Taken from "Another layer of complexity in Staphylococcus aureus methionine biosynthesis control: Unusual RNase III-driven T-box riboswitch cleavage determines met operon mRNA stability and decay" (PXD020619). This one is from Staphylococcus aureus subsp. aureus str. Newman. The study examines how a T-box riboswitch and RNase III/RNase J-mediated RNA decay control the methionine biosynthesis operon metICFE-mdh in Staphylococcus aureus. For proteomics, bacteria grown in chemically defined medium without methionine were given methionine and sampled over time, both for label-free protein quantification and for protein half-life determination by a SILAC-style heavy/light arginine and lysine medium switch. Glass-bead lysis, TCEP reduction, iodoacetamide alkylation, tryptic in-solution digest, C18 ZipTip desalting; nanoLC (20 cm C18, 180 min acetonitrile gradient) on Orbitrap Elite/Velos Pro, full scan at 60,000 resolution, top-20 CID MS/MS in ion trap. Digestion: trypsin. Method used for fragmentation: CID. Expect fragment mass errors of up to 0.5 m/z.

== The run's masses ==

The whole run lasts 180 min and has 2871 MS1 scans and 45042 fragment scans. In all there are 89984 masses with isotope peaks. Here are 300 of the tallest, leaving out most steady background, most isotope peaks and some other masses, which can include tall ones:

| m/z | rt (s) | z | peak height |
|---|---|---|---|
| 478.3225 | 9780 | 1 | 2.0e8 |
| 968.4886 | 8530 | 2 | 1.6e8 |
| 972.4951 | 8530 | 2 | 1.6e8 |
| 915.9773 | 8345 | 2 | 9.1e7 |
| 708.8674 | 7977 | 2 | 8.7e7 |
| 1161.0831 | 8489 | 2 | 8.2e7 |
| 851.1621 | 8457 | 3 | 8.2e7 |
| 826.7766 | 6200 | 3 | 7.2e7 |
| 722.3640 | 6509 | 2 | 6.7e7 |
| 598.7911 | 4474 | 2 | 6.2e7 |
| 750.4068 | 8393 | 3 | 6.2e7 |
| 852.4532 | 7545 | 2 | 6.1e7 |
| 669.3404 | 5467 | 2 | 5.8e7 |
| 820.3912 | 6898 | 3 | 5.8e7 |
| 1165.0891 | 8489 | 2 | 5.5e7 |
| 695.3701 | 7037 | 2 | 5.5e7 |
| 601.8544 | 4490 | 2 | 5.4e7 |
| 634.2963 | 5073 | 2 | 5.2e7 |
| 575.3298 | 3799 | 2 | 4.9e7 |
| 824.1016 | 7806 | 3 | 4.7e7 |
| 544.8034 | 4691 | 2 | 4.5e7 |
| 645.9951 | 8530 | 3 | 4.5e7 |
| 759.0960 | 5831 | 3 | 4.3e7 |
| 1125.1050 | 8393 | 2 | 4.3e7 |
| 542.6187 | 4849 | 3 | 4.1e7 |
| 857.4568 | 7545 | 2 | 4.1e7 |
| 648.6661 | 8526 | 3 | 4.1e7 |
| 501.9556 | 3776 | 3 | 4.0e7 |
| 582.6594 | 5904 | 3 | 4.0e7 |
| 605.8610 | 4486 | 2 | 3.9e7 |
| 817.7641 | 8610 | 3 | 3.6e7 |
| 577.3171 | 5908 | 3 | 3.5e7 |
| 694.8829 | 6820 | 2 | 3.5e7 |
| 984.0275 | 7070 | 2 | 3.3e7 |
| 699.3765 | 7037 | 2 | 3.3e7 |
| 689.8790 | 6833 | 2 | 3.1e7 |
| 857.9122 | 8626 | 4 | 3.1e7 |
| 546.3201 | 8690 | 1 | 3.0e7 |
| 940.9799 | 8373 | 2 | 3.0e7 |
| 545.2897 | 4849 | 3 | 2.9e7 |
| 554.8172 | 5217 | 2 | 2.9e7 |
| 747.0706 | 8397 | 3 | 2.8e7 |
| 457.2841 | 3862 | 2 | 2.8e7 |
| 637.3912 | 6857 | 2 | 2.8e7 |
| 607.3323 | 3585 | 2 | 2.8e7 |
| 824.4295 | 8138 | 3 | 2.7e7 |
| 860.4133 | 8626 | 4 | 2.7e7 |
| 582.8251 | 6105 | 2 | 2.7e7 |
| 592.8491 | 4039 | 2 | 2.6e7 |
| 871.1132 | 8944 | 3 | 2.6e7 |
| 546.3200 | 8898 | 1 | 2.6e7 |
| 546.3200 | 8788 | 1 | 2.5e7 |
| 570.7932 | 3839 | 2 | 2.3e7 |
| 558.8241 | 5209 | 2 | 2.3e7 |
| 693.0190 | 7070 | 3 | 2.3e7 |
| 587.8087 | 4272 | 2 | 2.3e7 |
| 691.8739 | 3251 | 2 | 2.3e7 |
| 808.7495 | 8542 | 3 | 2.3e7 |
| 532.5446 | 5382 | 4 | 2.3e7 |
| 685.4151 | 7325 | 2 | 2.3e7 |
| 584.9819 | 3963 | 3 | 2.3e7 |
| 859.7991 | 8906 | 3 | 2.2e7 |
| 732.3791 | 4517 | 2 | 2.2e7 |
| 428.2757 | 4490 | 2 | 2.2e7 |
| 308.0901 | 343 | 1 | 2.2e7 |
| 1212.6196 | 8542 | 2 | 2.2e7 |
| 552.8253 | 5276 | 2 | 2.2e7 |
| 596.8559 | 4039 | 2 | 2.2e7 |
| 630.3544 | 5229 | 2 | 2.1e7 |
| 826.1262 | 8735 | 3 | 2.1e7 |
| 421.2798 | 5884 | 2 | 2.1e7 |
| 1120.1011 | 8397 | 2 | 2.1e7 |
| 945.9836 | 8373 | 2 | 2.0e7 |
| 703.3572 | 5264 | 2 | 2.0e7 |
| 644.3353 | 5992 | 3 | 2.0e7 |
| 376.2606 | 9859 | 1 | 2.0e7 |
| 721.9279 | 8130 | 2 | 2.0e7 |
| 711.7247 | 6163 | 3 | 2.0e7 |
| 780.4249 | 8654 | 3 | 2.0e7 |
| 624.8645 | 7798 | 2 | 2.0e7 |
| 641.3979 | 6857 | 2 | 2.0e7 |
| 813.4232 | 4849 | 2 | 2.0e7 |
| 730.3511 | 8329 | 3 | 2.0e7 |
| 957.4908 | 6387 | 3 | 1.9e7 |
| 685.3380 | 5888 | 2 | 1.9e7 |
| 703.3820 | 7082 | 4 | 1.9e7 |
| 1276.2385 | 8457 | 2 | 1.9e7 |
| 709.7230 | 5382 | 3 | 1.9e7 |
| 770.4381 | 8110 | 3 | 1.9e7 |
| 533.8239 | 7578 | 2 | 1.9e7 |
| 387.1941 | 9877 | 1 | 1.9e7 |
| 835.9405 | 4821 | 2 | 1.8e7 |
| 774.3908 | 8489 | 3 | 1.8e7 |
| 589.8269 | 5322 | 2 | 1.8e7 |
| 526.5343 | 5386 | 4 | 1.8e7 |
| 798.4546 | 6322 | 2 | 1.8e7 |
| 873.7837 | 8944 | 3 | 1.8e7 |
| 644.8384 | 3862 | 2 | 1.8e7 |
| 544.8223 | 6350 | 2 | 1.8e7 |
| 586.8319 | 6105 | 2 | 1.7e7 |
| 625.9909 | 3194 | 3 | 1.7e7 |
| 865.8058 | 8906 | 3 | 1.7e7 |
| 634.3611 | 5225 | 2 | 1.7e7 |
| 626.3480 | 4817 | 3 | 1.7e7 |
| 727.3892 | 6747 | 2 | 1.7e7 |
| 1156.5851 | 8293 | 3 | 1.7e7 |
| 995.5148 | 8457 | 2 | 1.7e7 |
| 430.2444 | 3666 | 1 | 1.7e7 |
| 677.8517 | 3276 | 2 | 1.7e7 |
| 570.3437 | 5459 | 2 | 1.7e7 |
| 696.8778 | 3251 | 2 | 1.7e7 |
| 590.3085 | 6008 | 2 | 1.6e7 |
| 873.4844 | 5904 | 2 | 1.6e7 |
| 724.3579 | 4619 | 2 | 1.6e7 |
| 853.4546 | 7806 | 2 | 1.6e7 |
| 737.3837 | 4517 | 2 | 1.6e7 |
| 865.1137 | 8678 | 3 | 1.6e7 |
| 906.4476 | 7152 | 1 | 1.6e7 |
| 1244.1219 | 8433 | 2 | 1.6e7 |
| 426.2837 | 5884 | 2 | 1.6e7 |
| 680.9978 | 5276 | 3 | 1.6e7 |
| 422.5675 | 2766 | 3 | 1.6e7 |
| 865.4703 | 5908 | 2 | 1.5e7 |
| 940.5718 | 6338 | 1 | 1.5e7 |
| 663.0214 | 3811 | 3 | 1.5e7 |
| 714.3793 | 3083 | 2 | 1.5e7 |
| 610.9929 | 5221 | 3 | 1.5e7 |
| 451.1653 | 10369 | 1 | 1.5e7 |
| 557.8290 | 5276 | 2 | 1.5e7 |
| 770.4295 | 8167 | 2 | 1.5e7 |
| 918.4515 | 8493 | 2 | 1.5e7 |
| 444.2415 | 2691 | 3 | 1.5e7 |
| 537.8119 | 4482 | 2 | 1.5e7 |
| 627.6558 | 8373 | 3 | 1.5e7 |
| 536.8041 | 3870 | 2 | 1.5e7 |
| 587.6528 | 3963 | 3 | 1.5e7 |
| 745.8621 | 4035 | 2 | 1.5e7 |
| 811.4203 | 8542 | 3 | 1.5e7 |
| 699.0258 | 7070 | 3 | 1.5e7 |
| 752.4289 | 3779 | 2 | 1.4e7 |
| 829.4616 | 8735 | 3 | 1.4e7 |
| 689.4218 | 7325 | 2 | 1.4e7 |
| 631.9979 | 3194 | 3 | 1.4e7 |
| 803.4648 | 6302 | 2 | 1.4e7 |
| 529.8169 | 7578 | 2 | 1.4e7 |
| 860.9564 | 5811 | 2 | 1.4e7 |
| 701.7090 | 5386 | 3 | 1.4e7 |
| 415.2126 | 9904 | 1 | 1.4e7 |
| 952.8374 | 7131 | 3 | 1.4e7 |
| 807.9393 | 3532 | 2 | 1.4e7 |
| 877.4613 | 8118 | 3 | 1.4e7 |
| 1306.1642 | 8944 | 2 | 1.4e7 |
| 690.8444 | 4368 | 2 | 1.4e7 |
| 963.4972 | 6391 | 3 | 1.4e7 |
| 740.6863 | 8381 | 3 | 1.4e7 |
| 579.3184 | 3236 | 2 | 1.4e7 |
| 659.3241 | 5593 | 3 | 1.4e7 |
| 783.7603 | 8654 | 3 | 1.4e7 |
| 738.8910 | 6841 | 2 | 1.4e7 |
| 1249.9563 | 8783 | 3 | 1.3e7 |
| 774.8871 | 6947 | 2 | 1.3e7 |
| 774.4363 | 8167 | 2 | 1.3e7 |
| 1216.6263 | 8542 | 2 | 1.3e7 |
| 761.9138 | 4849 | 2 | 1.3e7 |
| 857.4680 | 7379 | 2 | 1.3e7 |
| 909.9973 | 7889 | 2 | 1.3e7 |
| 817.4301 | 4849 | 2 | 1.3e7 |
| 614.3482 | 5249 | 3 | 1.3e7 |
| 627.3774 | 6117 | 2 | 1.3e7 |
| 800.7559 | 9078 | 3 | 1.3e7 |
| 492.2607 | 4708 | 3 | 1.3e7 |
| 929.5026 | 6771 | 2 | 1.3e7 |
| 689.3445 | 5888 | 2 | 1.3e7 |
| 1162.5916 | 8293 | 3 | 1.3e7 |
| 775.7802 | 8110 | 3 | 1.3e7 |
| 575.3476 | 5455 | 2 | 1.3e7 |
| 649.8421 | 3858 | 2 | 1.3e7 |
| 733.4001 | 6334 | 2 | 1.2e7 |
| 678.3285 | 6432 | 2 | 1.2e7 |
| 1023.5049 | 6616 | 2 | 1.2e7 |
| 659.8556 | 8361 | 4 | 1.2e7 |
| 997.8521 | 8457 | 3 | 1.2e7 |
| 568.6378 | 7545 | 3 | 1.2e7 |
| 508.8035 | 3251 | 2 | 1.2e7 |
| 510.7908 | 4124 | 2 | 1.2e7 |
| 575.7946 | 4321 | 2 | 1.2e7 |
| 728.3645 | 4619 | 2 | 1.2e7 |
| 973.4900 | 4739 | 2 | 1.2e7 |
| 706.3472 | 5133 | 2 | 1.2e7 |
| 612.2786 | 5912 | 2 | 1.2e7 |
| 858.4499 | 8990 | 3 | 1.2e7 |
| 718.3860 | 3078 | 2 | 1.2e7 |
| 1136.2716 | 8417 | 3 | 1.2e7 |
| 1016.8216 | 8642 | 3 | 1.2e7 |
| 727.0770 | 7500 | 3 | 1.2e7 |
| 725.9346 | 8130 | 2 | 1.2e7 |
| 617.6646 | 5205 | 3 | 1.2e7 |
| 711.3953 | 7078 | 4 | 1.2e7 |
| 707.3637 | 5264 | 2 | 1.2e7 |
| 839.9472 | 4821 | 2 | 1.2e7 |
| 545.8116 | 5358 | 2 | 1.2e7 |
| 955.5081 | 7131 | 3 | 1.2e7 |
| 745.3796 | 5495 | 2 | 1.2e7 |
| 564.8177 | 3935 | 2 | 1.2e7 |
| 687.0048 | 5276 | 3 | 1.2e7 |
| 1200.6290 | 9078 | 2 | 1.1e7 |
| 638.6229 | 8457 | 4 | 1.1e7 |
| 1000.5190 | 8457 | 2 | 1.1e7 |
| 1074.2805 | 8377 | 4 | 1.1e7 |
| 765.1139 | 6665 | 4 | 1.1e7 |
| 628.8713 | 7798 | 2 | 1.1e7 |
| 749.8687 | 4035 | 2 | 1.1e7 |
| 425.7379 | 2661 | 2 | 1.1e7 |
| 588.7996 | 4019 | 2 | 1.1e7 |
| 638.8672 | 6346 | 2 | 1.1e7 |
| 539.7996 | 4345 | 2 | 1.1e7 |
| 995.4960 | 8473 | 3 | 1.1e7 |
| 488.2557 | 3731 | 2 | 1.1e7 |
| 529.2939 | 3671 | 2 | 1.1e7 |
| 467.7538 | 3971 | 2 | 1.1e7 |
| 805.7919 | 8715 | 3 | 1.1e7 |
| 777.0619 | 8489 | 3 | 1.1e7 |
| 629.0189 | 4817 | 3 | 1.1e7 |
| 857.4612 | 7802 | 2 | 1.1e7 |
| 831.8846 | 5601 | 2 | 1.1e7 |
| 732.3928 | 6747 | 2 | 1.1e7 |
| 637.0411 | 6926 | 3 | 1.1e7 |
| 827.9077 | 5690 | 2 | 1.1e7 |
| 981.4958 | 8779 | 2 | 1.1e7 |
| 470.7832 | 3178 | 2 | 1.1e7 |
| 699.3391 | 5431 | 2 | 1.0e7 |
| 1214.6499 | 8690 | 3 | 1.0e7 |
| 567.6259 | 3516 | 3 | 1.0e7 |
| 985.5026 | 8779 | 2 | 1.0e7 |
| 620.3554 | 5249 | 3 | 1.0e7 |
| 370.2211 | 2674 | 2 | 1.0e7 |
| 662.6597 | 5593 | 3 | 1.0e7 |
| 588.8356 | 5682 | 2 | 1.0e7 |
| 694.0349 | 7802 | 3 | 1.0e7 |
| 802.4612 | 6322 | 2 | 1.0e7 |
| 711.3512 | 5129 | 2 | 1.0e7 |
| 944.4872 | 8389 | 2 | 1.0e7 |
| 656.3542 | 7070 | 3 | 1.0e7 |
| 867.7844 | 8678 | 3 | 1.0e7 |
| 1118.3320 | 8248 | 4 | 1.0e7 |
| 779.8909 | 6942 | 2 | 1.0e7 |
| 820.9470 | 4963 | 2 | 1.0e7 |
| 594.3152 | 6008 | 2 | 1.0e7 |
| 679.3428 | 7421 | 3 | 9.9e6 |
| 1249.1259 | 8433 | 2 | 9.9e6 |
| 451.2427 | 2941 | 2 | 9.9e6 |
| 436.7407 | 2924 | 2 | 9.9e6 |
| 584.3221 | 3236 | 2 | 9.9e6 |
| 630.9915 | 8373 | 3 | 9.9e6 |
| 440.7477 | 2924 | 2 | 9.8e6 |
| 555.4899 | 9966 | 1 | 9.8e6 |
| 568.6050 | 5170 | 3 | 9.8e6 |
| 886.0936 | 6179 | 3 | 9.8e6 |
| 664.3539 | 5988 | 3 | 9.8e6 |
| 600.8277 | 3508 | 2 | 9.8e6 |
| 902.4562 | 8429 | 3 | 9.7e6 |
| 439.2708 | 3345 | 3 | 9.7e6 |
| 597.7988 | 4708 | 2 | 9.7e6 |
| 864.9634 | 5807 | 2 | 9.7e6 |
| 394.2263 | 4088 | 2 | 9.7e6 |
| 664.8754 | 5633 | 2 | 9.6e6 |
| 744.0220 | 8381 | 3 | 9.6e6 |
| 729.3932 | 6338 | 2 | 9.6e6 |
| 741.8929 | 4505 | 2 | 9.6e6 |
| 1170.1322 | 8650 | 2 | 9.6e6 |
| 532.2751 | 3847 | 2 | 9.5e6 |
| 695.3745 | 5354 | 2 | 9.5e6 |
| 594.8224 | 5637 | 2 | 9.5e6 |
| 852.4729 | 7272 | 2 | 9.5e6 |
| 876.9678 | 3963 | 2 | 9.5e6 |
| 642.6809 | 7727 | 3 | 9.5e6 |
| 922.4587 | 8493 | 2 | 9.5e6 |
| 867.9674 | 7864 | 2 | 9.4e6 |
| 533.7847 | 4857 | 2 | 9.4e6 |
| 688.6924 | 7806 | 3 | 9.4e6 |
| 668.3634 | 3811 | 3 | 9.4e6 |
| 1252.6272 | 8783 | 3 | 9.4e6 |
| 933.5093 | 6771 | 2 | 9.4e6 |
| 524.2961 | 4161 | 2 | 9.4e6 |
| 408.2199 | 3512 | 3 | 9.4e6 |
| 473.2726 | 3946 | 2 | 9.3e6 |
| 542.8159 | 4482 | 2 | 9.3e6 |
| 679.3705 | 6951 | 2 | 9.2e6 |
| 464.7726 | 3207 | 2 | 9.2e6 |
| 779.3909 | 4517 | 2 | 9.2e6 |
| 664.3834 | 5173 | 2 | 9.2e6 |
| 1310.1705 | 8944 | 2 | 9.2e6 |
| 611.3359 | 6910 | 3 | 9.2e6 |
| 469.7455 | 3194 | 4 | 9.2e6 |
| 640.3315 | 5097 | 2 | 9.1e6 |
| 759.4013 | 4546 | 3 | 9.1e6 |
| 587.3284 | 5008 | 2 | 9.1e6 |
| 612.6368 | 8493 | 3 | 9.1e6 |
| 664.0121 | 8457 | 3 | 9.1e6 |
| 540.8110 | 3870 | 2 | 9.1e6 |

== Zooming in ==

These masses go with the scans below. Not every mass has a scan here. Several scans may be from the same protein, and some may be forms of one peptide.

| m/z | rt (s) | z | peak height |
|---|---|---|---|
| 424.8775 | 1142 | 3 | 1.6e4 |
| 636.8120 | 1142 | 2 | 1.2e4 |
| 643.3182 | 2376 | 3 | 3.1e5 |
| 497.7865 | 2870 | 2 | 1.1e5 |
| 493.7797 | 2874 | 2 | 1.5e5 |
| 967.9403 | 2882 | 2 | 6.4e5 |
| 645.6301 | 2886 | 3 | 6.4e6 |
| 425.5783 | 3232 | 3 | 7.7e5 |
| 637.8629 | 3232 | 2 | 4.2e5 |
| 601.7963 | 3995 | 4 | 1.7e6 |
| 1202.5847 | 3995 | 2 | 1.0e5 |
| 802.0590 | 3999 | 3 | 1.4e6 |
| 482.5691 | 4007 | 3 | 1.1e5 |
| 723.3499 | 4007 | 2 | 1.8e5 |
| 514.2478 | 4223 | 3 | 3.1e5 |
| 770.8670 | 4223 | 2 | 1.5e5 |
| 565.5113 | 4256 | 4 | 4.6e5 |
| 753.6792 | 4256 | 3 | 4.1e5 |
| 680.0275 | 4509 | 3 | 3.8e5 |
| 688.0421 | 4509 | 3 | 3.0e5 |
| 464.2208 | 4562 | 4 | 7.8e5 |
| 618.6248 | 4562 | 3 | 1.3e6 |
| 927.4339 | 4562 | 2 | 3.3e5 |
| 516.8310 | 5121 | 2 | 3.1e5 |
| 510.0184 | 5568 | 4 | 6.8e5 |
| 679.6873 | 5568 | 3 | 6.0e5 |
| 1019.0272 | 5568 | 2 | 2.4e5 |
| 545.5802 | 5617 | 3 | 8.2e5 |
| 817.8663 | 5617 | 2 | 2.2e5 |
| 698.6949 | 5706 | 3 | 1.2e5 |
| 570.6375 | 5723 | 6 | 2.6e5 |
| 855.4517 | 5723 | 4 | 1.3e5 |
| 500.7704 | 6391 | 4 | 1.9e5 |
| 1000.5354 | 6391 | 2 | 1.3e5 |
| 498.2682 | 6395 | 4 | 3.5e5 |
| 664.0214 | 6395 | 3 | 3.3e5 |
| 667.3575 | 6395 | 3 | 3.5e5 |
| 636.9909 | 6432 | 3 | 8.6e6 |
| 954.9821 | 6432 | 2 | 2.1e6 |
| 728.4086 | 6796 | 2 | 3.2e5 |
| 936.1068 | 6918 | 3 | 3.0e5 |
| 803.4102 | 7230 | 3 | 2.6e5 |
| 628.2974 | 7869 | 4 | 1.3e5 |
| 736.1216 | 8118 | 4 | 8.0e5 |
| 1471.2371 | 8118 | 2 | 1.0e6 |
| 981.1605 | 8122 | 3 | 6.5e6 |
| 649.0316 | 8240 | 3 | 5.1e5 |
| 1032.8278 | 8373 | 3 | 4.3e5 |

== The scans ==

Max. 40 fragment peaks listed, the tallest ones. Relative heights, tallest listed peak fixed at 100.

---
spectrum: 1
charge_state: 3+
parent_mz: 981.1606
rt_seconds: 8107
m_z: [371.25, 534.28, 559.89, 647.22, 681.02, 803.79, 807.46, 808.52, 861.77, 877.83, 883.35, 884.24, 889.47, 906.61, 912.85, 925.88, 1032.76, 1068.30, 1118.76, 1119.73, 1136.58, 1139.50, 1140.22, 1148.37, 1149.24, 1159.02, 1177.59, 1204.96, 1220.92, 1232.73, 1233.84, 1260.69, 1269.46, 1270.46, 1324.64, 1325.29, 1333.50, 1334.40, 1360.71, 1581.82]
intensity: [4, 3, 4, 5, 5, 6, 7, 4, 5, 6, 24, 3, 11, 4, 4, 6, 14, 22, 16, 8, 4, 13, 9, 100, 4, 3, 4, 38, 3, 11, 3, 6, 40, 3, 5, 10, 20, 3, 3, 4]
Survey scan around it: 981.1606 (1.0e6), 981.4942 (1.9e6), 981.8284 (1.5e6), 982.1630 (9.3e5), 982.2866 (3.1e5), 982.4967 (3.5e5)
What each peak is: 1148.37 (y20++) | 1269.46 (y22++) | 1204.96 (y21++) | 883.35 (y23-H2O+++) | 1068.30 (y19++ or b18++) | 1333.50 (y23++) | 1118.76 (y10 or b19++) | 1032.76 (y18++) | 1139.50 (y20-H2O++ or y20-NH3++) | 889.47 (y23+++) | 1232.73 (y11) | 861.77 (y15++) | 681.02 (y12++) | 1581.82 (b13) | 906.61 (y8) | 559.89 (y10++) | 1360.71 (y12) | 534.28 (b4) | 1233.84 (y11 M+1)
Candidates, best first:
1. YLQEIC(+57.02)AVDQDFVKNPDVTVEAFLK - almost certain

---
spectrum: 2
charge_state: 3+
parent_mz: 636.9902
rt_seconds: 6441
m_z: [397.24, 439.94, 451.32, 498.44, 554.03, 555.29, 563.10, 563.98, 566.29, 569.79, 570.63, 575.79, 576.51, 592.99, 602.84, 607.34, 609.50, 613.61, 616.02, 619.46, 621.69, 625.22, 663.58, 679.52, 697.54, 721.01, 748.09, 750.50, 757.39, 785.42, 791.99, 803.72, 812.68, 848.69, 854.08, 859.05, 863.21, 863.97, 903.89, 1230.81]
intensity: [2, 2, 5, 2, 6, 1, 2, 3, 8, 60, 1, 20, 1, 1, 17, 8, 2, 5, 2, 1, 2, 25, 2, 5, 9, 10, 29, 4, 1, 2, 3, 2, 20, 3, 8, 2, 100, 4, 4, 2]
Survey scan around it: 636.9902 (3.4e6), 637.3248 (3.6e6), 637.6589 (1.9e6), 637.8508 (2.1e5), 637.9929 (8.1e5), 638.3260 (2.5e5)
What each peak is: 863.21 (y15++) | 569.79 (y15-H2O+++) | 748.09 (y13++) | 812.68 (y14++) | 575.79 (y15+++) | 721.01 (b14-H2O++) | 697.54 (y12++) | 566.29 (y4) | 854.08 (y15-H2O++) | 554.03 (y9++) | 679.52 (y5) | 451.32 (y3) | 750.50 (y6) | 1230.81 (b12) | 439.94 (y7++) | 663.58 (b13-H2O++) | 616.02 (b12++)
Candidates, best first:
1. ALTETDGDIDKAIDYLR - almost certain

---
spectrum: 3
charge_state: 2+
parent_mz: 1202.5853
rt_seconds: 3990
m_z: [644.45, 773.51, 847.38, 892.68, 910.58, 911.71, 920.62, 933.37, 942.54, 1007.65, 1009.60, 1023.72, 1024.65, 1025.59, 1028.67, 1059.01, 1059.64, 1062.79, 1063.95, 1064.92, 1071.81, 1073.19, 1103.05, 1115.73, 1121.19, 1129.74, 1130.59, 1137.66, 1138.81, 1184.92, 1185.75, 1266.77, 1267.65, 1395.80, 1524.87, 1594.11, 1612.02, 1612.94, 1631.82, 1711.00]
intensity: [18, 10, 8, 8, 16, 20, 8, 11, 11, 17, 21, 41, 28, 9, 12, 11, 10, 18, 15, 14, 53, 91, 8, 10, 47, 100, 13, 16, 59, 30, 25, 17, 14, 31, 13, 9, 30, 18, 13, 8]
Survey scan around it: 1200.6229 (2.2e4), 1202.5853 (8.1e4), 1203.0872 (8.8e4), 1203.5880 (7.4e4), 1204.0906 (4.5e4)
What each peak is: 1129.74 (b19++) | 1073.19 (b18++) | 1071.81 (y18++) | 1121.19 (y19++) | 1023.72 (b17++) | 1395.80 (y11) | 1612.02 (y13) | 1024.65 (y8) | 1009.60 (b9) | 1062.79 (y18-H2O++) | 1612.94 (y13 M+1) | 644.45 (y5) | 1007.65 (y8-NH3) | 1266.77 (y10) | 1137.66 (y9) | 910.58 (y7) | 1267.65 (b11) | 1524.87 (y12) | 1631.82 (b14) | 773.51 (y6) | 1025.59 (y8 M+1) | 892.68 (y7-H2O) | 1711.00 (y14)
Candidates, best first:
1. YVSSEQVSEEEINHEREVLK - almost certain

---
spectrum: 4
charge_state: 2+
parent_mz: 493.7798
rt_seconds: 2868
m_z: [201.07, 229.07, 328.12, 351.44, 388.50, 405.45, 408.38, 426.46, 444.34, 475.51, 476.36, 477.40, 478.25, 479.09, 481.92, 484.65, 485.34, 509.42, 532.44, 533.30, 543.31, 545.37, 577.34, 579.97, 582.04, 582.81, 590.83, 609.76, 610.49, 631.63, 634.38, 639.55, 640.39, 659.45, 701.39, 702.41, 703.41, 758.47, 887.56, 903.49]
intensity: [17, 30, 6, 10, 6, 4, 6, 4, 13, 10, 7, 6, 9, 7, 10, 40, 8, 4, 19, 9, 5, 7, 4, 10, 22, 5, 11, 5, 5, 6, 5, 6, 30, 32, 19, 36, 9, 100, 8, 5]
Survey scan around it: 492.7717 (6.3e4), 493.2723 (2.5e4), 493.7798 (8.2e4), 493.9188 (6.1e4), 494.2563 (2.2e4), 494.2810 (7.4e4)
What each peak is: 758.47 (y7) | 484.65 (prec-H2O++) | 659.45 (y6) | 229.07 (b2) | 640.39 (b6) | 201.07 (a2) | 444.34 (y4) | 887.56 (y8) | 545.37 (y5) | 328.12 (b3) | 543.31 (b5) | 426.46 (y4-H2O)
Candidates, best first:
1. VEVNTPLSK - almost certain

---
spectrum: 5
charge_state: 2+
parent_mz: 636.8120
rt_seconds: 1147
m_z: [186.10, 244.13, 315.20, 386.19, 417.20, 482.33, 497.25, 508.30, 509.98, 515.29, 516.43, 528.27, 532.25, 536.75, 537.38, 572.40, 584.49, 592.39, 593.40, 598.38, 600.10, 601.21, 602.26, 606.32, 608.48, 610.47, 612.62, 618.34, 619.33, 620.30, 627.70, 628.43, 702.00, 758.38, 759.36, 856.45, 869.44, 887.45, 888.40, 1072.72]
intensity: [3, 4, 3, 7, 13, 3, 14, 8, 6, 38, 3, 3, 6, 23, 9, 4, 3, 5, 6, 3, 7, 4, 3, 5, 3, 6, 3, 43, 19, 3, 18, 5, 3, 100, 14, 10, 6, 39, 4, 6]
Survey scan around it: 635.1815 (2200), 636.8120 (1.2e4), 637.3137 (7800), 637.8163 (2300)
What each peak is: 758.38 (y6) | 887.45 (y7) | 515.29 (b5) | 536.75 (y9++) | 627.70 (prec-H2O++) | 759.36 (y6 M+1) | 497.25 (b5-H2O) | 417.20 (y3) | 856.45 (b8) | 508.30 (y8++) | 386.19 (b4) | 532.25 (y4) | 869.44 (y7-H2O) | 593.40 (y10++) | 888.40 (y7 M+1) | 516.43 (b5 M+1)
Candidates, best first:
1. SLGKEPEDQNR - almost certain

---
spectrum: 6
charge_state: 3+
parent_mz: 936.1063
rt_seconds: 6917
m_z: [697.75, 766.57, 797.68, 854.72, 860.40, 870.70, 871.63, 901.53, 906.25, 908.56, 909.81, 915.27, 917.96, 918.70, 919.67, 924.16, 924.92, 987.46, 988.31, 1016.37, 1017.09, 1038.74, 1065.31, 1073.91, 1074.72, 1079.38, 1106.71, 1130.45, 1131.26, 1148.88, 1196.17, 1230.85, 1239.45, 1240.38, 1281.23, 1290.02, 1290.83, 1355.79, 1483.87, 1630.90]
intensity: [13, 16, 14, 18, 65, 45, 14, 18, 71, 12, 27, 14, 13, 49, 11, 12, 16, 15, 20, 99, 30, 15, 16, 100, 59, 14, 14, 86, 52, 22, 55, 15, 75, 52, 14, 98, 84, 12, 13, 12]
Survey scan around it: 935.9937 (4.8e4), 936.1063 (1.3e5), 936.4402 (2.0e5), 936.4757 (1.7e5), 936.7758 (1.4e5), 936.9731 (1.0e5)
What each peak is: 1073.91 (y18++) | 1016.37 (y17++) | 1290.02 (y22++) | 1130.45 (y19++) | 1239.45 (y21++) | 906.25 (y15++) | 860.40 (y22+++ or y7-NH3) | 1196.17 (y20++) | 870.70 (y14++) | 988.31 (y16++) | 1281.23 (y22-H2O++) | 1079.38 (b19++)
Candidates, best first:
1. NLTSMLDGYAMQC(+57.02)GHHLN(+0.98)INVFNR - less likely
2. NLTSMLDGYAMQC(+57.02)GHHLNIN(+0.98)VFNR - less likely
3. NLTSMLDGYAMQC(+57.02)GHHLNINVFN(+0.98)R - less likely
4. NLTSMLDGYAMQC(+57.02)GHHLNINVFNR with an M+1 precursor - less likely

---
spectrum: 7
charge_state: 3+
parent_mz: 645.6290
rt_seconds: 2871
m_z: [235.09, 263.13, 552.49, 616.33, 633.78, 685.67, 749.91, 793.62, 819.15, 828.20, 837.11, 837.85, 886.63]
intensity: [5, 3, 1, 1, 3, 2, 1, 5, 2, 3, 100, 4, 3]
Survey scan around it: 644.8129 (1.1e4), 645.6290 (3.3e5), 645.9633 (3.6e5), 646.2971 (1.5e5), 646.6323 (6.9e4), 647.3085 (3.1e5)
What each peak is: 837.11 (y14++) | 235.09 (a2) | 263.13 (b2) | 886.63 (y15++) | 685.67 (y11++)
Candidates, best first:
1. YVSSEQVSEEEINHER - highly likely

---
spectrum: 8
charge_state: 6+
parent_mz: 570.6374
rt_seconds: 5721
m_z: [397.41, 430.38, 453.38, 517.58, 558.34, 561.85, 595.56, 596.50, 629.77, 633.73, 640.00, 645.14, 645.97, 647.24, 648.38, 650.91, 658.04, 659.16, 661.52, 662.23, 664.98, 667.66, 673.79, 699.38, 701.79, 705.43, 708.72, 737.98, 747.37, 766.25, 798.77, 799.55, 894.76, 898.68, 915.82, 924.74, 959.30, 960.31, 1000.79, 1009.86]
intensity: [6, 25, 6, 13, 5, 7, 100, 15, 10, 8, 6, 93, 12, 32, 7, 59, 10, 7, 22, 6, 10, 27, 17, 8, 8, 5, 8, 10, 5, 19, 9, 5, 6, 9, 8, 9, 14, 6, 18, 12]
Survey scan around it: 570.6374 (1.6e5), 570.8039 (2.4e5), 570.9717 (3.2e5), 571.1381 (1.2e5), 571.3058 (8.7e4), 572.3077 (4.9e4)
What each peak is: 595.56 (y10++) | 645.14 (y11++) | 959.30 (b18++) | 517.58 (y8++) | 1009.86 (b19++) | 701.79 (y18+++ or y12++) | 453.38 (y7++) | 894.76 (b17++)
Candidates, best first:
1. VASTITSHDAGYLDKDLETIVGVQTEKPFKR - highly likely

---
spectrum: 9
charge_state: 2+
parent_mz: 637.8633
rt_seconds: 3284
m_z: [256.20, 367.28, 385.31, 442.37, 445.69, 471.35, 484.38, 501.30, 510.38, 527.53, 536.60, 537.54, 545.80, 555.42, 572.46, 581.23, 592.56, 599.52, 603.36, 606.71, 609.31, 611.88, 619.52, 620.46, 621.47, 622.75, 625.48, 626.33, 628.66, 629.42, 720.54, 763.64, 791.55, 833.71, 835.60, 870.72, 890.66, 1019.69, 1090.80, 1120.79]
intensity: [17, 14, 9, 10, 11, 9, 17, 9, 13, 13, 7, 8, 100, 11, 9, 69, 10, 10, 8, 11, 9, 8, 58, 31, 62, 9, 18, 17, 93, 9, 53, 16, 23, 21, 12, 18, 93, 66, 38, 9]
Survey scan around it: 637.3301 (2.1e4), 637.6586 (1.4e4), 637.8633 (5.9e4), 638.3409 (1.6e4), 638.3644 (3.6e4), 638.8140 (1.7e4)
What each peak is: 545.80 (y10++) | 628.66 (prec-H2O++) | 890.66 (y8) | 1019.69 (y9) | 621.47 (y5) | 720.54 (y6) | 1090.80 (y10) | 791.55 (b8) | 833.71 (y7) | 484.38 (y4) | 256.20 (y2 or b3) | 367.28 (b4-H2O or y3-H2O) | 510.38 (y9++ or b10++) | 555.42 (b6) | 442.37 (b5) | 1120.79 (b11) | 385.31 (y3 or b4) | 572.46 (y11-H2O++) | 603.36 (y5-H2O)
Candidates, best first:
1. IAAEGLVHVETK(+8.01) - almost certain

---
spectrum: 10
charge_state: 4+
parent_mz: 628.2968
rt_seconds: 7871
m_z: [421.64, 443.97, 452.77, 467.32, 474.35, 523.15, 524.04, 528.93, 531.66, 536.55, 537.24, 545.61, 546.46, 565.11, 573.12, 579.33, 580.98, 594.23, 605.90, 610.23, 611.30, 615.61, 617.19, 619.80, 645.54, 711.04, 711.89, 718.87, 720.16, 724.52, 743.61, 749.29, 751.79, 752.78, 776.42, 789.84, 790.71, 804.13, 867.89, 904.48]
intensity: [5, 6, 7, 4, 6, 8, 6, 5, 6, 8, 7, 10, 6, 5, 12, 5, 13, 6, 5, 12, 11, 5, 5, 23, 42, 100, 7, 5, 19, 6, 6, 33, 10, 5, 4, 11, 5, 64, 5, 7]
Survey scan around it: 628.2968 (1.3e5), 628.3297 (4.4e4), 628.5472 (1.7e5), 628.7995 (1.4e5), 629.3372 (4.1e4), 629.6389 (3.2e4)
What each peak is: 711.04 (y11++) | 804.13 (y12++) | 645.54 (y10++) | 580.98 (y9++) | 789.84 (b12++) | 545.61 (b8++) | 536.55 (y12+++) | 904.48 (b7) | 776.42 (b6)
Candidates, best first:
1. FEHTFNQWMENIRDWTISR - almost certain

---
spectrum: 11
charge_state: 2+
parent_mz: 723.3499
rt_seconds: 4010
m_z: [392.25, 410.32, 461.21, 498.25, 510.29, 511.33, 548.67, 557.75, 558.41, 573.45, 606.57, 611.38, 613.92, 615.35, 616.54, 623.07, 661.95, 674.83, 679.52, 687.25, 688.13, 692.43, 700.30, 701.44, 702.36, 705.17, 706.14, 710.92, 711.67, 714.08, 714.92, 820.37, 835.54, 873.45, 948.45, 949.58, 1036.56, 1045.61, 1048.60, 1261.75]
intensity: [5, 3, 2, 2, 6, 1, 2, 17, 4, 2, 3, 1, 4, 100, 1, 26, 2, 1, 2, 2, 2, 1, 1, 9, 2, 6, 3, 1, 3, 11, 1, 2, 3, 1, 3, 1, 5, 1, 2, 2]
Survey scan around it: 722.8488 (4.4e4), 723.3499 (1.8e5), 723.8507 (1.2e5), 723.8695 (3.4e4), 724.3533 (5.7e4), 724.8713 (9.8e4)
What each peak is: 615.35 (y9++) | 557.75 (y8++) | 714.08 (prec-H2O++) | 1036.56 (b8) | 392.25 (y3-H2O) | 606.57 (y9-H2O++) | 410.32 (y3) | 835.54 (y6) | 948.45 (y7) | 573.45 (y4) | 611.38 (b5) | 949.58 (y7 M+1) | 873.45 (b7)
Candidates, best first:
1. TDDR(+10.01)IDFYPQR(+10.01) - almost certain

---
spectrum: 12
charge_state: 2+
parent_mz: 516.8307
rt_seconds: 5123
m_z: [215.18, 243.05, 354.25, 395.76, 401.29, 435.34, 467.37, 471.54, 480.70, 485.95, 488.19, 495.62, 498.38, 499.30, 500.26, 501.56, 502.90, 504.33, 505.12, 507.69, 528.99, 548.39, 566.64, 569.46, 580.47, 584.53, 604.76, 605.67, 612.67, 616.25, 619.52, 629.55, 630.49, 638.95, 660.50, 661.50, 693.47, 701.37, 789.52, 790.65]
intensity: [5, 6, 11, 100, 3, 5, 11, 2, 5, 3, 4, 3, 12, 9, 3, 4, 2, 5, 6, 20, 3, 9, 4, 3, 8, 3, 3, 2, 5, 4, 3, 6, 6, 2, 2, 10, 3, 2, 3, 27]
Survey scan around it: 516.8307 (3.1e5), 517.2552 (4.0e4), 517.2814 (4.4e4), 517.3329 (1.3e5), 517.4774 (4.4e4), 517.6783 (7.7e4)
What each peak is: 395.76 (y7++) | 790.65 (y7) | 507.69 (prec-H2O++) | 467.37 (y4) | 354.25 (y3) | 661.50 (b6-H2O) | 548.39 (b5-H2O) | 580.47 (y5) | 215.18 (a2) | 435.34 (b4-H2O) | 789.52 (b7-H2O) | 693.47 (y6)
Candidates, best first:
1. EIPILIQAK(+8.01) - almost certain

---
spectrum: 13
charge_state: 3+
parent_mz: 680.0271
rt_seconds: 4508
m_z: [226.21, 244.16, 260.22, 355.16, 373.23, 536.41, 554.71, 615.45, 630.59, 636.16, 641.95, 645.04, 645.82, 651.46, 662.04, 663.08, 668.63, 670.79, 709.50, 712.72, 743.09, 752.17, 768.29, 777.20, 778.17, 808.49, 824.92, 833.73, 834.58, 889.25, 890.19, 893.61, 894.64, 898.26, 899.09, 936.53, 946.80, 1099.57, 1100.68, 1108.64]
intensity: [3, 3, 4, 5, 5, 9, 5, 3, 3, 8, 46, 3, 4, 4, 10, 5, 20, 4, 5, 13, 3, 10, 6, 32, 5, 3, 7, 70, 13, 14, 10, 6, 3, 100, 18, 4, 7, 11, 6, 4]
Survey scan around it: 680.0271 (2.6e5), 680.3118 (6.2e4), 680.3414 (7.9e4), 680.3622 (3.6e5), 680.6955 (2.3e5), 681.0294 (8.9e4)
What each peak is: 898.26 (y15++) | 833.73 (y14++ or b14++) | 641.95 (y16+++) | 777.20 (y13++) | 712.72 (y12++) | 752.17 (b13++) | 662.04 (y11++) | 536.41 (y4) | 946.80 (b16++) | 893.61 (y7) | 554.71 (y9++) | 260.22 (y2) | 1108.64 (y9) | 651.46 (y5) | 630.59 (b11++) | 244.16 (b2) | 226.21 (b2-H2O) | 894.64 (y7 M+1) | 615.45 (b5)
Candidates, best first:
1. DKEIETTLSQNKDYLIK - almost certain

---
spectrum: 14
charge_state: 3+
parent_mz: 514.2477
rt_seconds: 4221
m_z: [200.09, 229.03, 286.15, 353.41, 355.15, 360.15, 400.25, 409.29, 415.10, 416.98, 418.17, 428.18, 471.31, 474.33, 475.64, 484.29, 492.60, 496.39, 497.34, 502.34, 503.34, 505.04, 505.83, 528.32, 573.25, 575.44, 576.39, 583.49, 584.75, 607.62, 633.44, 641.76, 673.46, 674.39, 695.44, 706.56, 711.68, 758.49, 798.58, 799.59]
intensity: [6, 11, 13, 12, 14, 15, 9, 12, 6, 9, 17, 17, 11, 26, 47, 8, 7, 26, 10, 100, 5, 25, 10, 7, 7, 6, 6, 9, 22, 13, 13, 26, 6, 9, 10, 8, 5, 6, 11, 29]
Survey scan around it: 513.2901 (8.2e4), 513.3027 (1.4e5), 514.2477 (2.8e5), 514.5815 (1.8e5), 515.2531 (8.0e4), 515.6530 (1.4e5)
What each peak is: 502.34 (y9-H2O++ or b4-H2O) | 475.64 (y8++) | 641.76 (y11++) | 584.75 (y10++) | 418.17 (b7++ or y7++) | 355.15 (b3-H2O) | 607.62 (y5) | 286.15 (y2) | 409.29 (b7-H2O++ or y7-H2O++) | 471.31 (y4) | 573.25 (b5-H2O)
Candidates, best first:
1. EENFADEVK(+8.01)GQMK(+8.01) - almost certain

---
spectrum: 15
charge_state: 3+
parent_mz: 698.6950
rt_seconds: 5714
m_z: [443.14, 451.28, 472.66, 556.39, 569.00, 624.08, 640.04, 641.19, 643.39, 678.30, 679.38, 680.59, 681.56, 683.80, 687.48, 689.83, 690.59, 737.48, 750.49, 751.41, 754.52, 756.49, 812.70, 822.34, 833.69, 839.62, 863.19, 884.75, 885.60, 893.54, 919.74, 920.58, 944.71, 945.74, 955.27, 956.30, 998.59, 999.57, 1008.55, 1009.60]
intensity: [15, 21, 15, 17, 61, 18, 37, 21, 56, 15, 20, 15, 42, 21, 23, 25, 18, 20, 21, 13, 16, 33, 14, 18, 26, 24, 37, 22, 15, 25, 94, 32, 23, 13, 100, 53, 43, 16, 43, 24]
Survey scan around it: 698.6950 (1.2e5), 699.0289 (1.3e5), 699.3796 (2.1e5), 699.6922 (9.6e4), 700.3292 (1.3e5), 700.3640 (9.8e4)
What each peak is: 955.27 (y17++) | 919.74 (y16++) | 863.19 (y15++) | 640.04 (y11++) | 451.28 (y3) | 750.49 (y6) | 679.38 (y5) | 822.34 (b15++) | 812.70 (y14++) | 751.41 (y6 M+1)
Candidates, best first:
1. (+57.02)-KALTETDGDIDKAIDYLR - about even

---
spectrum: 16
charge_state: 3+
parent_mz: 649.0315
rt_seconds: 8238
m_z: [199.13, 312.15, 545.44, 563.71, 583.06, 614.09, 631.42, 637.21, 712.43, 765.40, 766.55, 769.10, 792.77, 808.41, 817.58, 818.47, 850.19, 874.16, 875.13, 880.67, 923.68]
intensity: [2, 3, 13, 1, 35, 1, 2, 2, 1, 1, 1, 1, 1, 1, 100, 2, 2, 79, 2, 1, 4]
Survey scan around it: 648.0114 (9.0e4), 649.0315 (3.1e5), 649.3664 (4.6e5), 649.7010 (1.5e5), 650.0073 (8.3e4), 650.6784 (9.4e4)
What each peak is: 817.58 (y14++) | 874.16 (y15++) | 583.06 (y15+++) | 545.44 (y14+++) | 923.68 (y16++) | 312.15 (b3) | 199.13 (b2)
Candidates, best first:
1. VVLPLEGLIDMDK(+8.01)EISR(+10.01) - highly likely

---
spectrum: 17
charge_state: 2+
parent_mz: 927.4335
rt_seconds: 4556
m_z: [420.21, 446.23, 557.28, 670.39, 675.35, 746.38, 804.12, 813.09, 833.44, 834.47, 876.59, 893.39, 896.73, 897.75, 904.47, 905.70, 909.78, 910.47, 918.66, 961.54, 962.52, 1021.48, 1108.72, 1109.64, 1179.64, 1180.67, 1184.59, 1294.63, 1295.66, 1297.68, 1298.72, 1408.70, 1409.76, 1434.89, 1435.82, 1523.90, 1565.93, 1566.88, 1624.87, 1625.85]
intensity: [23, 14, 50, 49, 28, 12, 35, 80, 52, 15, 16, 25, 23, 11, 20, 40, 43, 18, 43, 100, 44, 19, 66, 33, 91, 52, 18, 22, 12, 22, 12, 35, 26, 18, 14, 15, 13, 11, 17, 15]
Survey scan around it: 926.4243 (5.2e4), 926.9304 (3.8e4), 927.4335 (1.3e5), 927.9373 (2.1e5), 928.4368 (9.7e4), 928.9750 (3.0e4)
What each peak is: 961.54 (y9) | 1179.64 (y11) | 813.09 (y15++) | 1108.72 (y10) | 833.44 (y7) | 1180.67 (y11 M+1) | 557.28 (y5) | 670.39 (y6) | 962.52 (y9 M+1) | 918.66 (prec-H2O++) | 1408.70 (y13) | 1109.64 (y10 M+1) | 675.35 (b6) | 1409.76 (y13 M+1) | 893.39 (b8) | 420.21 (y4) | 1297.68 (b12) | 1294.63 (y12) | 904.47 (y8) | 1021.48 (b10) | 1184.59 (b11) | 1624.87 (y15) | 834.47 (y7 M+1) | 1523.90 (y14) | 1625.85 (y15 M+1) | 446.23 (b4) | 746.38 (b7) | 1298.72 (b12 M+1) | 1295.66 (y12 M+1)
Candidates, best first:
1. TKTDNDAFGAYLHMGGR - almost certain

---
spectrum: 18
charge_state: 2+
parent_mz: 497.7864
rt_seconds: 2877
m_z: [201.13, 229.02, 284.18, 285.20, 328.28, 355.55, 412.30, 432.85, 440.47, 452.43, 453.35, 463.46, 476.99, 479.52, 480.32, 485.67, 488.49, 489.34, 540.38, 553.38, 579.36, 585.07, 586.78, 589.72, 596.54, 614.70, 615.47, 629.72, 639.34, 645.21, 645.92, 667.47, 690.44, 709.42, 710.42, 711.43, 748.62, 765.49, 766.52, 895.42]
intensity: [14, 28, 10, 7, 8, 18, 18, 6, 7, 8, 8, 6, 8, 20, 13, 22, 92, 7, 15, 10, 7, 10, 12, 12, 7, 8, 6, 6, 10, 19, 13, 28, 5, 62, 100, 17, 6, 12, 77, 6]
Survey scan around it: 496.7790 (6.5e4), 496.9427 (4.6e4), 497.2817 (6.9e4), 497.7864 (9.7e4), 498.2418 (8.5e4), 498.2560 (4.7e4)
Relative to scan 4, the neutral mass is about 8.01 Da heavier. Recurring here: scan 4's b3. Shifted by that mass: that scan's y4 to 452.43, y5 to 553.38, y6 to 667.47, y7 to 766.52, y8 to 895.42.
What each peak is: 488.49 (prec-H2O++) | 766.52 (y7) | 667.47 (y6) | 201.13 (a2) | 553.38 (y5) | 452.43 (y4) | 328.28 (b3) | 748.62 (y7-H2O) | 895.42 (y8)
Candidates, best first:
1. VEVNTPLSK(+8.01) - almost certain

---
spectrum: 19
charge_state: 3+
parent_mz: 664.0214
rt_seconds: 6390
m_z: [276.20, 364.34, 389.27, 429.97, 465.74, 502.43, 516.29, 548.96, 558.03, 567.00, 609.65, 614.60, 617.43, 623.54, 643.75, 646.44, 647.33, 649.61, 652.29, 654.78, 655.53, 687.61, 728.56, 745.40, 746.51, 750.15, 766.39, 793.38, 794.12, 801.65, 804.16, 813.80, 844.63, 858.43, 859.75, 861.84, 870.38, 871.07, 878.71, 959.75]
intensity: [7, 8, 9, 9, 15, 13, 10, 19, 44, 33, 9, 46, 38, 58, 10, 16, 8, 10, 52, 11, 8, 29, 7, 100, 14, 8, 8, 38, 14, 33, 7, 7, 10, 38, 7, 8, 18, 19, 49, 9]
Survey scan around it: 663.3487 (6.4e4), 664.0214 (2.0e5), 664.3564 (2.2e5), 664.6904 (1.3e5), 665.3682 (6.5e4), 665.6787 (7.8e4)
What each peak is: 745.40 (y6) | 623.54 (b11++) | 614.60 (b11-H2O++) | 558.03 (b10-H2O++ or b5) | 617.43 (y5) | 858.43 (y7) | 567.00 (b10++) | 801.65 (b14++) | 687.61 (b12++) | 870.38 (y15++) | 465.74 (b8++) | 746.51 (y6 M+1) | 502.43 (y4) | 516.29 (b9++) | 959.75 (y8) | 389.27 (y3) | 429.97 (y7++) | 364.34 (b3) | 813.80 (y14++) | 728.56 (y6-NH3) | 276.20 (y2)
Candidates, best first:
1. LHLGHAWDTTLQDIITR - almost certain

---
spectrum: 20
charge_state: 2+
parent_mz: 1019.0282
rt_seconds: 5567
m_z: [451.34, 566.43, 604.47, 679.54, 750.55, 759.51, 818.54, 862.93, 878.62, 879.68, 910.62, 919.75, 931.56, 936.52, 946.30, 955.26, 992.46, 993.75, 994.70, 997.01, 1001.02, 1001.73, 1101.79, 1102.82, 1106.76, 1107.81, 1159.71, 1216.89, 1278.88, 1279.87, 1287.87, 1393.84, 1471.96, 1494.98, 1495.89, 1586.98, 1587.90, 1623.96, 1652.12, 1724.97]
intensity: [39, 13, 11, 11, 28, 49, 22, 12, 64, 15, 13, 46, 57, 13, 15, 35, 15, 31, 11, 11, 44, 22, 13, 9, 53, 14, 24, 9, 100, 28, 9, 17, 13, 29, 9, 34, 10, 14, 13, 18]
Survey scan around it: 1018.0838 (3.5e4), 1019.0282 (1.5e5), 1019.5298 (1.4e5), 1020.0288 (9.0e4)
Against scan 2, the neutral mass is about 128.09 Da heavier. Recurring here: scan 2's y3, y4, y5, y6 and y15++.
What each peak is: 1278.88 (y11) | 878.62 (y7) | 931.56 (b9) | 1106.76 (y9) | 759.51 (b7) | 919.75 (y16++) | 451.34 (y3) | 955.26 (y17++) | 1586.98 (b15) | 993.75 (y8) | 1494.98 (y13) | 1279.87 (y11 M+1) | 750.55 (y6) | 1159.71 (b11) | 1724.97 (y15) | 1393.84 (y12) | 879.68 (y7 M+1) | 946.30 (y17-H2O++) | 1623.96 (y14) | 1107.81 (y9 M+1) | 566.43 (y4) | 1471.96 (b14) | 910.62 (y16-H2O++) | 862.93 (y15++) | 679.54 (y5) | 994.70 (y8 M+1) | 1587.90 (b15 M+1) | 1287.87 (b12) | 1495.89 (y13 M+1)
Candidates, best first:
1. KALTETDGDIDKAIDYLR - almost certain

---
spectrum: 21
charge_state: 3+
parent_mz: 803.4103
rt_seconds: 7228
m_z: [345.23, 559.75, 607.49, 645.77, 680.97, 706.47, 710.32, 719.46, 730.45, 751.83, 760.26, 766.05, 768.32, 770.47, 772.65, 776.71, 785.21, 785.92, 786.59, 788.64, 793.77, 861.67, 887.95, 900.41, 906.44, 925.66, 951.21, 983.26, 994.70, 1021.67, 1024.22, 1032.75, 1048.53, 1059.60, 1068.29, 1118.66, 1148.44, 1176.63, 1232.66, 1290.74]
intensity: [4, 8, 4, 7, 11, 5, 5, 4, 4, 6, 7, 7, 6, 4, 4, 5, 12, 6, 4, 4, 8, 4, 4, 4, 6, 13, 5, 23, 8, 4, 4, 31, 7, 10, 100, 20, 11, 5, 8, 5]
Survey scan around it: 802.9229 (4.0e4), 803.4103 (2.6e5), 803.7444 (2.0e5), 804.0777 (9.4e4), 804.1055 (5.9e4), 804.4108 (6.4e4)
Against scan 1, the neutral mass is about 533.25 Da lighter. Recurring here: scan 1's y8, y11, y12++, y15++, y18++ and y20++. Moved by the same mass: scan 1's b13 to 1048.53 (b9 here).
What each peak is: 1068.29 (y19++) | 1032.75 (y18++) | 983.26 (y17++) | 1118.66 (y10) | 925.66 (y16++) | 785.21 (b7-NH3) | 1148.44 (y20++) | 680.97 (y12++) | 1232.66 (y11) | 645.77 (b11++) | 1048.53 (b9) | 906.44 (y8) | 751.83 (b13++) | 706.47 (y6) | 1290.74 (b11) | 1176.63 (b10) | 1021.67 (y9) | 861.67 (y15++) | 730.45 (y13++) | 607.49 (y5) | 345.23 (b3)
Candidates, best first:
1. IC(+57.02)AVDQDFVKNPDVTVEAFLK - almost certain

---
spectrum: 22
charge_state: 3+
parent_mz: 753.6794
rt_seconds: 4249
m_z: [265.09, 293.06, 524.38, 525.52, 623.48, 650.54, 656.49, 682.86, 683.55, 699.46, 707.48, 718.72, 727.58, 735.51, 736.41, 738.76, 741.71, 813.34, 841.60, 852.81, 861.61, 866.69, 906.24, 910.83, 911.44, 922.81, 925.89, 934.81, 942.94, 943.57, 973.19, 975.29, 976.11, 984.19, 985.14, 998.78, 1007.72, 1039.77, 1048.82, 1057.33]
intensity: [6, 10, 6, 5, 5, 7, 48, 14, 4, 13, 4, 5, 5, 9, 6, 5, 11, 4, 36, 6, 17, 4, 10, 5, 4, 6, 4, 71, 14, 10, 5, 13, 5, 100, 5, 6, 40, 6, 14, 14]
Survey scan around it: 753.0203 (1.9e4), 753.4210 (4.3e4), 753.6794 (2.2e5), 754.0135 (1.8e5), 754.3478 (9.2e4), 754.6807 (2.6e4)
What each peak is: 984.19 (y17++) | 934.81 (y16++) | 656.49 (y17+++) | 1007.72 (b17++) | 841.60 (y14++) | 942.94 (b16++) | 682.86 (y11++) | 1048.82 (y18++) | 1057.33 (b18++) | 975.29 (y17-H2O++ or y17-NH3++) | 293.06 (b2) | 906.24 (y15++) | 265.09 (a2)
Candidates, best first:
1. YEVGEGMEKREENFADEVK - almost certain

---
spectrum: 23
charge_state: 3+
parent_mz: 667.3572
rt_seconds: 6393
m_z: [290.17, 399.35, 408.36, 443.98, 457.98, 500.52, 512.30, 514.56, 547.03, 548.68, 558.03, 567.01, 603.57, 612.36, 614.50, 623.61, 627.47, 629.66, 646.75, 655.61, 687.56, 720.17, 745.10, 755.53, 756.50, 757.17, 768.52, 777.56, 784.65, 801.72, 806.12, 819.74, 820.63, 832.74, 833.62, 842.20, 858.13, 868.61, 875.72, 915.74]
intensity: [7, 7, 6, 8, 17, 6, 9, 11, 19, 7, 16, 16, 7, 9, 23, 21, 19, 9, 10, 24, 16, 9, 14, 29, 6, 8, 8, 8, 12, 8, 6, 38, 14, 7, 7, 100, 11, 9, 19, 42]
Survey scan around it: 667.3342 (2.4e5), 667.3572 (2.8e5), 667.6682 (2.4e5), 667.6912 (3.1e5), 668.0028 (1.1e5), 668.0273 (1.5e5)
Against scan 19, this peptide measures about 10.01 Da heavier. The peaks in common include scan 19's b10++, b11++, b12++ and b14++. Moved by the same mass: scan 19's y3 to 399.35, y4 to 512.30, y5 to 627.47, y6 to 755.53, y7 to 868.61.
What each peak is: 755.53 (y6) | 614.50 (b11-H2O++) | 623.61 (b11++) | 627.47 (y5) | 875.72 (y15++) | 687.56 (b12++) | 567.01 (b10++) | 558.03 (b10-H2O++) | 745.10 (b13++) | 858.13 (b15++) | 868.61 (y7) | 512.30 (y4) | 801.72 (b14++) | 399.35 (y3) | 756.50 (y6 M+1) | 408.36 (b7++)
Candidates, best first:
1. LHLGHAWDTTLQDIITR(+10.01) - almost certain

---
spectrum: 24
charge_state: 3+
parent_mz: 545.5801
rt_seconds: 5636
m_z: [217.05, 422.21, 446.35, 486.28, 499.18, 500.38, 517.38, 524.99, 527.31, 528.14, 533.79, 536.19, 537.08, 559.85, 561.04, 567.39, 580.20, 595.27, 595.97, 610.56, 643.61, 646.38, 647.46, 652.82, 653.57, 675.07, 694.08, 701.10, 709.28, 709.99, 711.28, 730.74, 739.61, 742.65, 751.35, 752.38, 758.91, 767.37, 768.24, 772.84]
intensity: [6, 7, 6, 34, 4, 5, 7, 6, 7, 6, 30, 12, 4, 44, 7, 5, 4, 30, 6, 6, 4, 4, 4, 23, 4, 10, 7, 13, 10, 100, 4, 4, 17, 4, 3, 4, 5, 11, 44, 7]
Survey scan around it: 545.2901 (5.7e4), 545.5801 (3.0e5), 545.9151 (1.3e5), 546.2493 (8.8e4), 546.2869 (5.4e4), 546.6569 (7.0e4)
What each peak is: 709.99 (y13++) | 559.85 (y10++) | 486.28 (y9++) | 652.82 (y12++) | 701.10 (y13-H2O++) | 767.37 (y14++) | 517.38 (b5) | 446.35 (b4) | 567.39 (y5) | 500.38 (b5-NH3) | 646.38 (b6-H2O)
Candidates, best first:
1. TDNDAFGAYLHMGGR(+10.01) - almost certain

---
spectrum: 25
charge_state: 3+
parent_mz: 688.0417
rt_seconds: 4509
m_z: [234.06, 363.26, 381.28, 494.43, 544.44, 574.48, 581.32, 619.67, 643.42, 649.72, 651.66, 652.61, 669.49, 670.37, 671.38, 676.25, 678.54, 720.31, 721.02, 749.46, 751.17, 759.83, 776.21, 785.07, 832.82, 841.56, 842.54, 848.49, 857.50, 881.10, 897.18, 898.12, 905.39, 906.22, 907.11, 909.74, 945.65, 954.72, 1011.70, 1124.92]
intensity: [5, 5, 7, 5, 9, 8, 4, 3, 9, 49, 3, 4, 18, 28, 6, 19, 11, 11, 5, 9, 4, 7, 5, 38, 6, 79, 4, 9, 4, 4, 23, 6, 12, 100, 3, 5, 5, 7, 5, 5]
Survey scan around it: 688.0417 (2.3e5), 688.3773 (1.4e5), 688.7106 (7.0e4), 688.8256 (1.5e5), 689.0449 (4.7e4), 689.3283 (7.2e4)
What each peak is: 906.22 (y15++) | 841.56 (y14++ or b14++) | 649.72 (y16+++) | 785.07 (y13++) | 670.37 (y11++) | 897.18 (y15-H2O++) | 720.31 (y12++) | 544.44 (y4) | 759.83 (b13++) | 954.72 (b16++) | 945.65 (b16-H2O++) | 909.74 (y7) | 494.43 (b4) | 619.67 (y10++)
Candidates, best first:
1. DK(+8.01)EIETTLSQNK(+8.01)DYLIK(+8.01) - almost certain

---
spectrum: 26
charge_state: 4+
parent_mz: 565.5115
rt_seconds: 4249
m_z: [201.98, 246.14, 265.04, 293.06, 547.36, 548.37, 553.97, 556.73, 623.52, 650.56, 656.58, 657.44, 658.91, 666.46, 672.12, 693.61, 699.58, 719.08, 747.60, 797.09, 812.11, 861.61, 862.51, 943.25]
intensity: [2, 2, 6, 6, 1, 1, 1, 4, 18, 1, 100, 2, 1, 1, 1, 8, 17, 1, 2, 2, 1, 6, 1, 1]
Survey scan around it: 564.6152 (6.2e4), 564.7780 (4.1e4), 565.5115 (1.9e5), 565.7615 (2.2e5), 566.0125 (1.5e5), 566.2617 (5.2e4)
What each peak is: 656.58 (y17+++) | 623.52 (y16+++) | 699.58 (y18+++) | 265.04 (a2) | 293.06 (b2) | 246.14 (y2)
Candidates, best first:
1. YEVGEGMEKREENFADEVK - highly likely

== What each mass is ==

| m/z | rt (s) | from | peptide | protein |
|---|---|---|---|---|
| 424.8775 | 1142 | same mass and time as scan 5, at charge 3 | SLGKEPEDQNR | pflB |
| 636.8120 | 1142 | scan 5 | SLGKEPEDQNR | pflB |
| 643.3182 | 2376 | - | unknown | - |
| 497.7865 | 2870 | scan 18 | VEVNTPLSK(+8.01) | valS |
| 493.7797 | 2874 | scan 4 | VEVNTPLSK | valS |
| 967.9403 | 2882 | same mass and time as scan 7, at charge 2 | YVSSEQVSEEEINHER | tsf |
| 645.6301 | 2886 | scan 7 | YVSSEQVSEEEINHER | tsf |
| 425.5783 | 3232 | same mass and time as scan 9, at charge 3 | IAAEGLVHVETK(+8.01) | tsf |
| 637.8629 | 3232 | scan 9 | IAAEGLVHVETK(+8.01) | tsf |
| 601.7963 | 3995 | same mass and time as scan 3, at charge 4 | YVSSEQVSEEEINHEREVLK | tsf |
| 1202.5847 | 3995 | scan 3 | YVSSEQVSEEEINHEREVLK | tsf |
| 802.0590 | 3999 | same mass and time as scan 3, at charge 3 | YVSSEQVSEEEINHEREVLK | tsf |
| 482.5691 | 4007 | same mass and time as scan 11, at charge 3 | TDDR(+10.01)IDFYPQR(+10.01) | valS |
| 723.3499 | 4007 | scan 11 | TDDR(+10.01)IDFYPQR(+10.01) | valS |
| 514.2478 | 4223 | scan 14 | EENFADEVK(+8.01)GQMK(+8.01) | tsf |
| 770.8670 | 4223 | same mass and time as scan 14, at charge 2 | EENFADEVK(+8.01)GQMK(+8.01) | tsf |
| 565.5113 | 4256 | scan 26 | YEVGEGMEKREENFADEVK | tsf |
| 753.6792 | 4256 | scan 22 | YEVGEGMEKREENFADEVK | tsf |
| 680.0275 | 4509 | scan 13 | DKEIETTLSQNKDYLIK | valS |
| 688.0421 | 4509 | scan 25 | DK(+8.01)EIETTLSQNK(+8.01)DYLIK(+8.01) | valS |
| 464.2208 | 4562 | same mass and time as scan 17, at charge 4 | TKTDNDAFGAYLHMGGR | tsf |
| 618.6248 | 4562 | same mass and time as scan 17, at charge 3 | TKTDNDAFGAYLHMGGR | tsf |
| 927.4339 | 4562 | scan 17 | TKTDNDAFGAYLHMGGR | tsf |
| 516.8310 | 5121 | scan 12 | EIPILIQAK(+8.01) | valS |
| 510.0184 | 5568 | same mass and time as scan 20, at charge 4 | KALTETDGDIDKAIDYLR | tsf |
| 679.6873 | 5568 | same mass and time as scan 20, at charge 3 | KALTETDGDIDKAIDYLR | tsf |
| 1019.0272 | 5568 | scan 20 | KALTETDGDIDKAIDYLR | tsf |
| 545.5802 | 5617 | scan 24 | TDNDAFGAYLHMGGR(+10.01) | tsf |
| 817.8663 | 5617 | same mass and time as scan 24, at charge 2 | TDNDAFGAYLHMGGR(+10.01) | tsf |
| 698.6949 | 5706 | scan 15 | (+57.02)-KALTETDGDIDKAIDYLR (only a guess) | tsf, if the peptide is right |
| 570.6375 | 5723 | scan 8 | VASTITSHDAGYLDKDLETIVGVQTEKPFKR | pflB |
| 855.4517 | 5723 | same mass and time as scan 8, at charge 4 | VASTITSHDAGYLDKDLETIVGVQTEKPFKR | pflB |
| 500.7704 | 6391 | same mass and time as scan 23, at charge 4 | LHLGHAWDTTLQDIITR(+10.01) | valS |
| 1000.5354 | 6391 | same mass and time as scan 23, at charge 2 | LHLGHAWDTTLQDIITR(+10.01) | valS |
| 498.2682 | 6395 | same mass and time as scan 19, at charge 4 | LHLGHAWDTTLQDIITR | valS |
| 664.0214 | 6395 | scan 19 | LHLGHAWDTTLQDIITR | valS |
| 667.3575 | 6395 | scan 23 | LHLGHAWDTTLQDIITR(+10.01) | valS |
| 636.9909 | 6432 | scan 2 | ALTETDGDIDKAIDYLR | tsf |
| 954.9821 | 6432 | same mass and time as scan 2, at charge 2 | ALTETDGDIDKAIDYLR | tsf |
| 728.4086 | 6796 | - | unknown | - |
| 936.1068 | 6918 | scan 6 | NLTSMLDGYAMQC(+57.02)GHHLN(+0.98)INVFNR (uncertain) | pflB |
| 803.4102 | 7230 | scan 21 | IC(+57.02)AVDQDFVKNPDVTVEAFLK | tsf |
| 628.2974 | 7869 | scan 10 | FEHTFNQWMENIRDWTISR | valS |
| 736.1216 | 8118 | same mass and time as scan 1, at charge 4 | YLQEIC(+57.02)AVDQDFVKNPDVTVEAFLK | tsf |
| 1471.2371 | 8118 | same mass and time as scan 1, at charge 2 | YLQEIC(+57.02)AVDQDFVKNPDVTVEAFLK | tsf |
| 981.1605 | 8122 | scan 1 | YLQEIC(+57.02)AVDQDFVKNPDVTVEAFLK | tsf |
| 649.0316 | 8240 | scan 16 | VVLPLEGLIDMDK(+8.01)EISR(+10.01) | valS |
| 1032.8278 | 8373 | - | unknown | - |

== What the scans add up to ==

- Scans 1, 2, 3, 7, 9, 14, 17, 20, 21, 22, 24 and 26: 11 peptides of Elongation factor Ts (tsf, P64054). These scans cover residues 25-42, 56-67, 146-162, 192-211, 235-259 and 271-293 of its 293 residues. Scan 15 may belong here too.
- Scans 4, 10, 11, 12, 13, 16, 18, 19, 23 and 25: 7 peptides of Valine--tRNA ligase (valS, A6QHJ8). These scans cover residues 50-66, 376-405, 738-772 and 801-817 of its 876 residues.
- Scans 5, 6 and 8: 3 peptides of Formate acetyltransferase (pflB, Q99WZ7). These scans cover residues 78-108 and 668-702 of its 749 residues.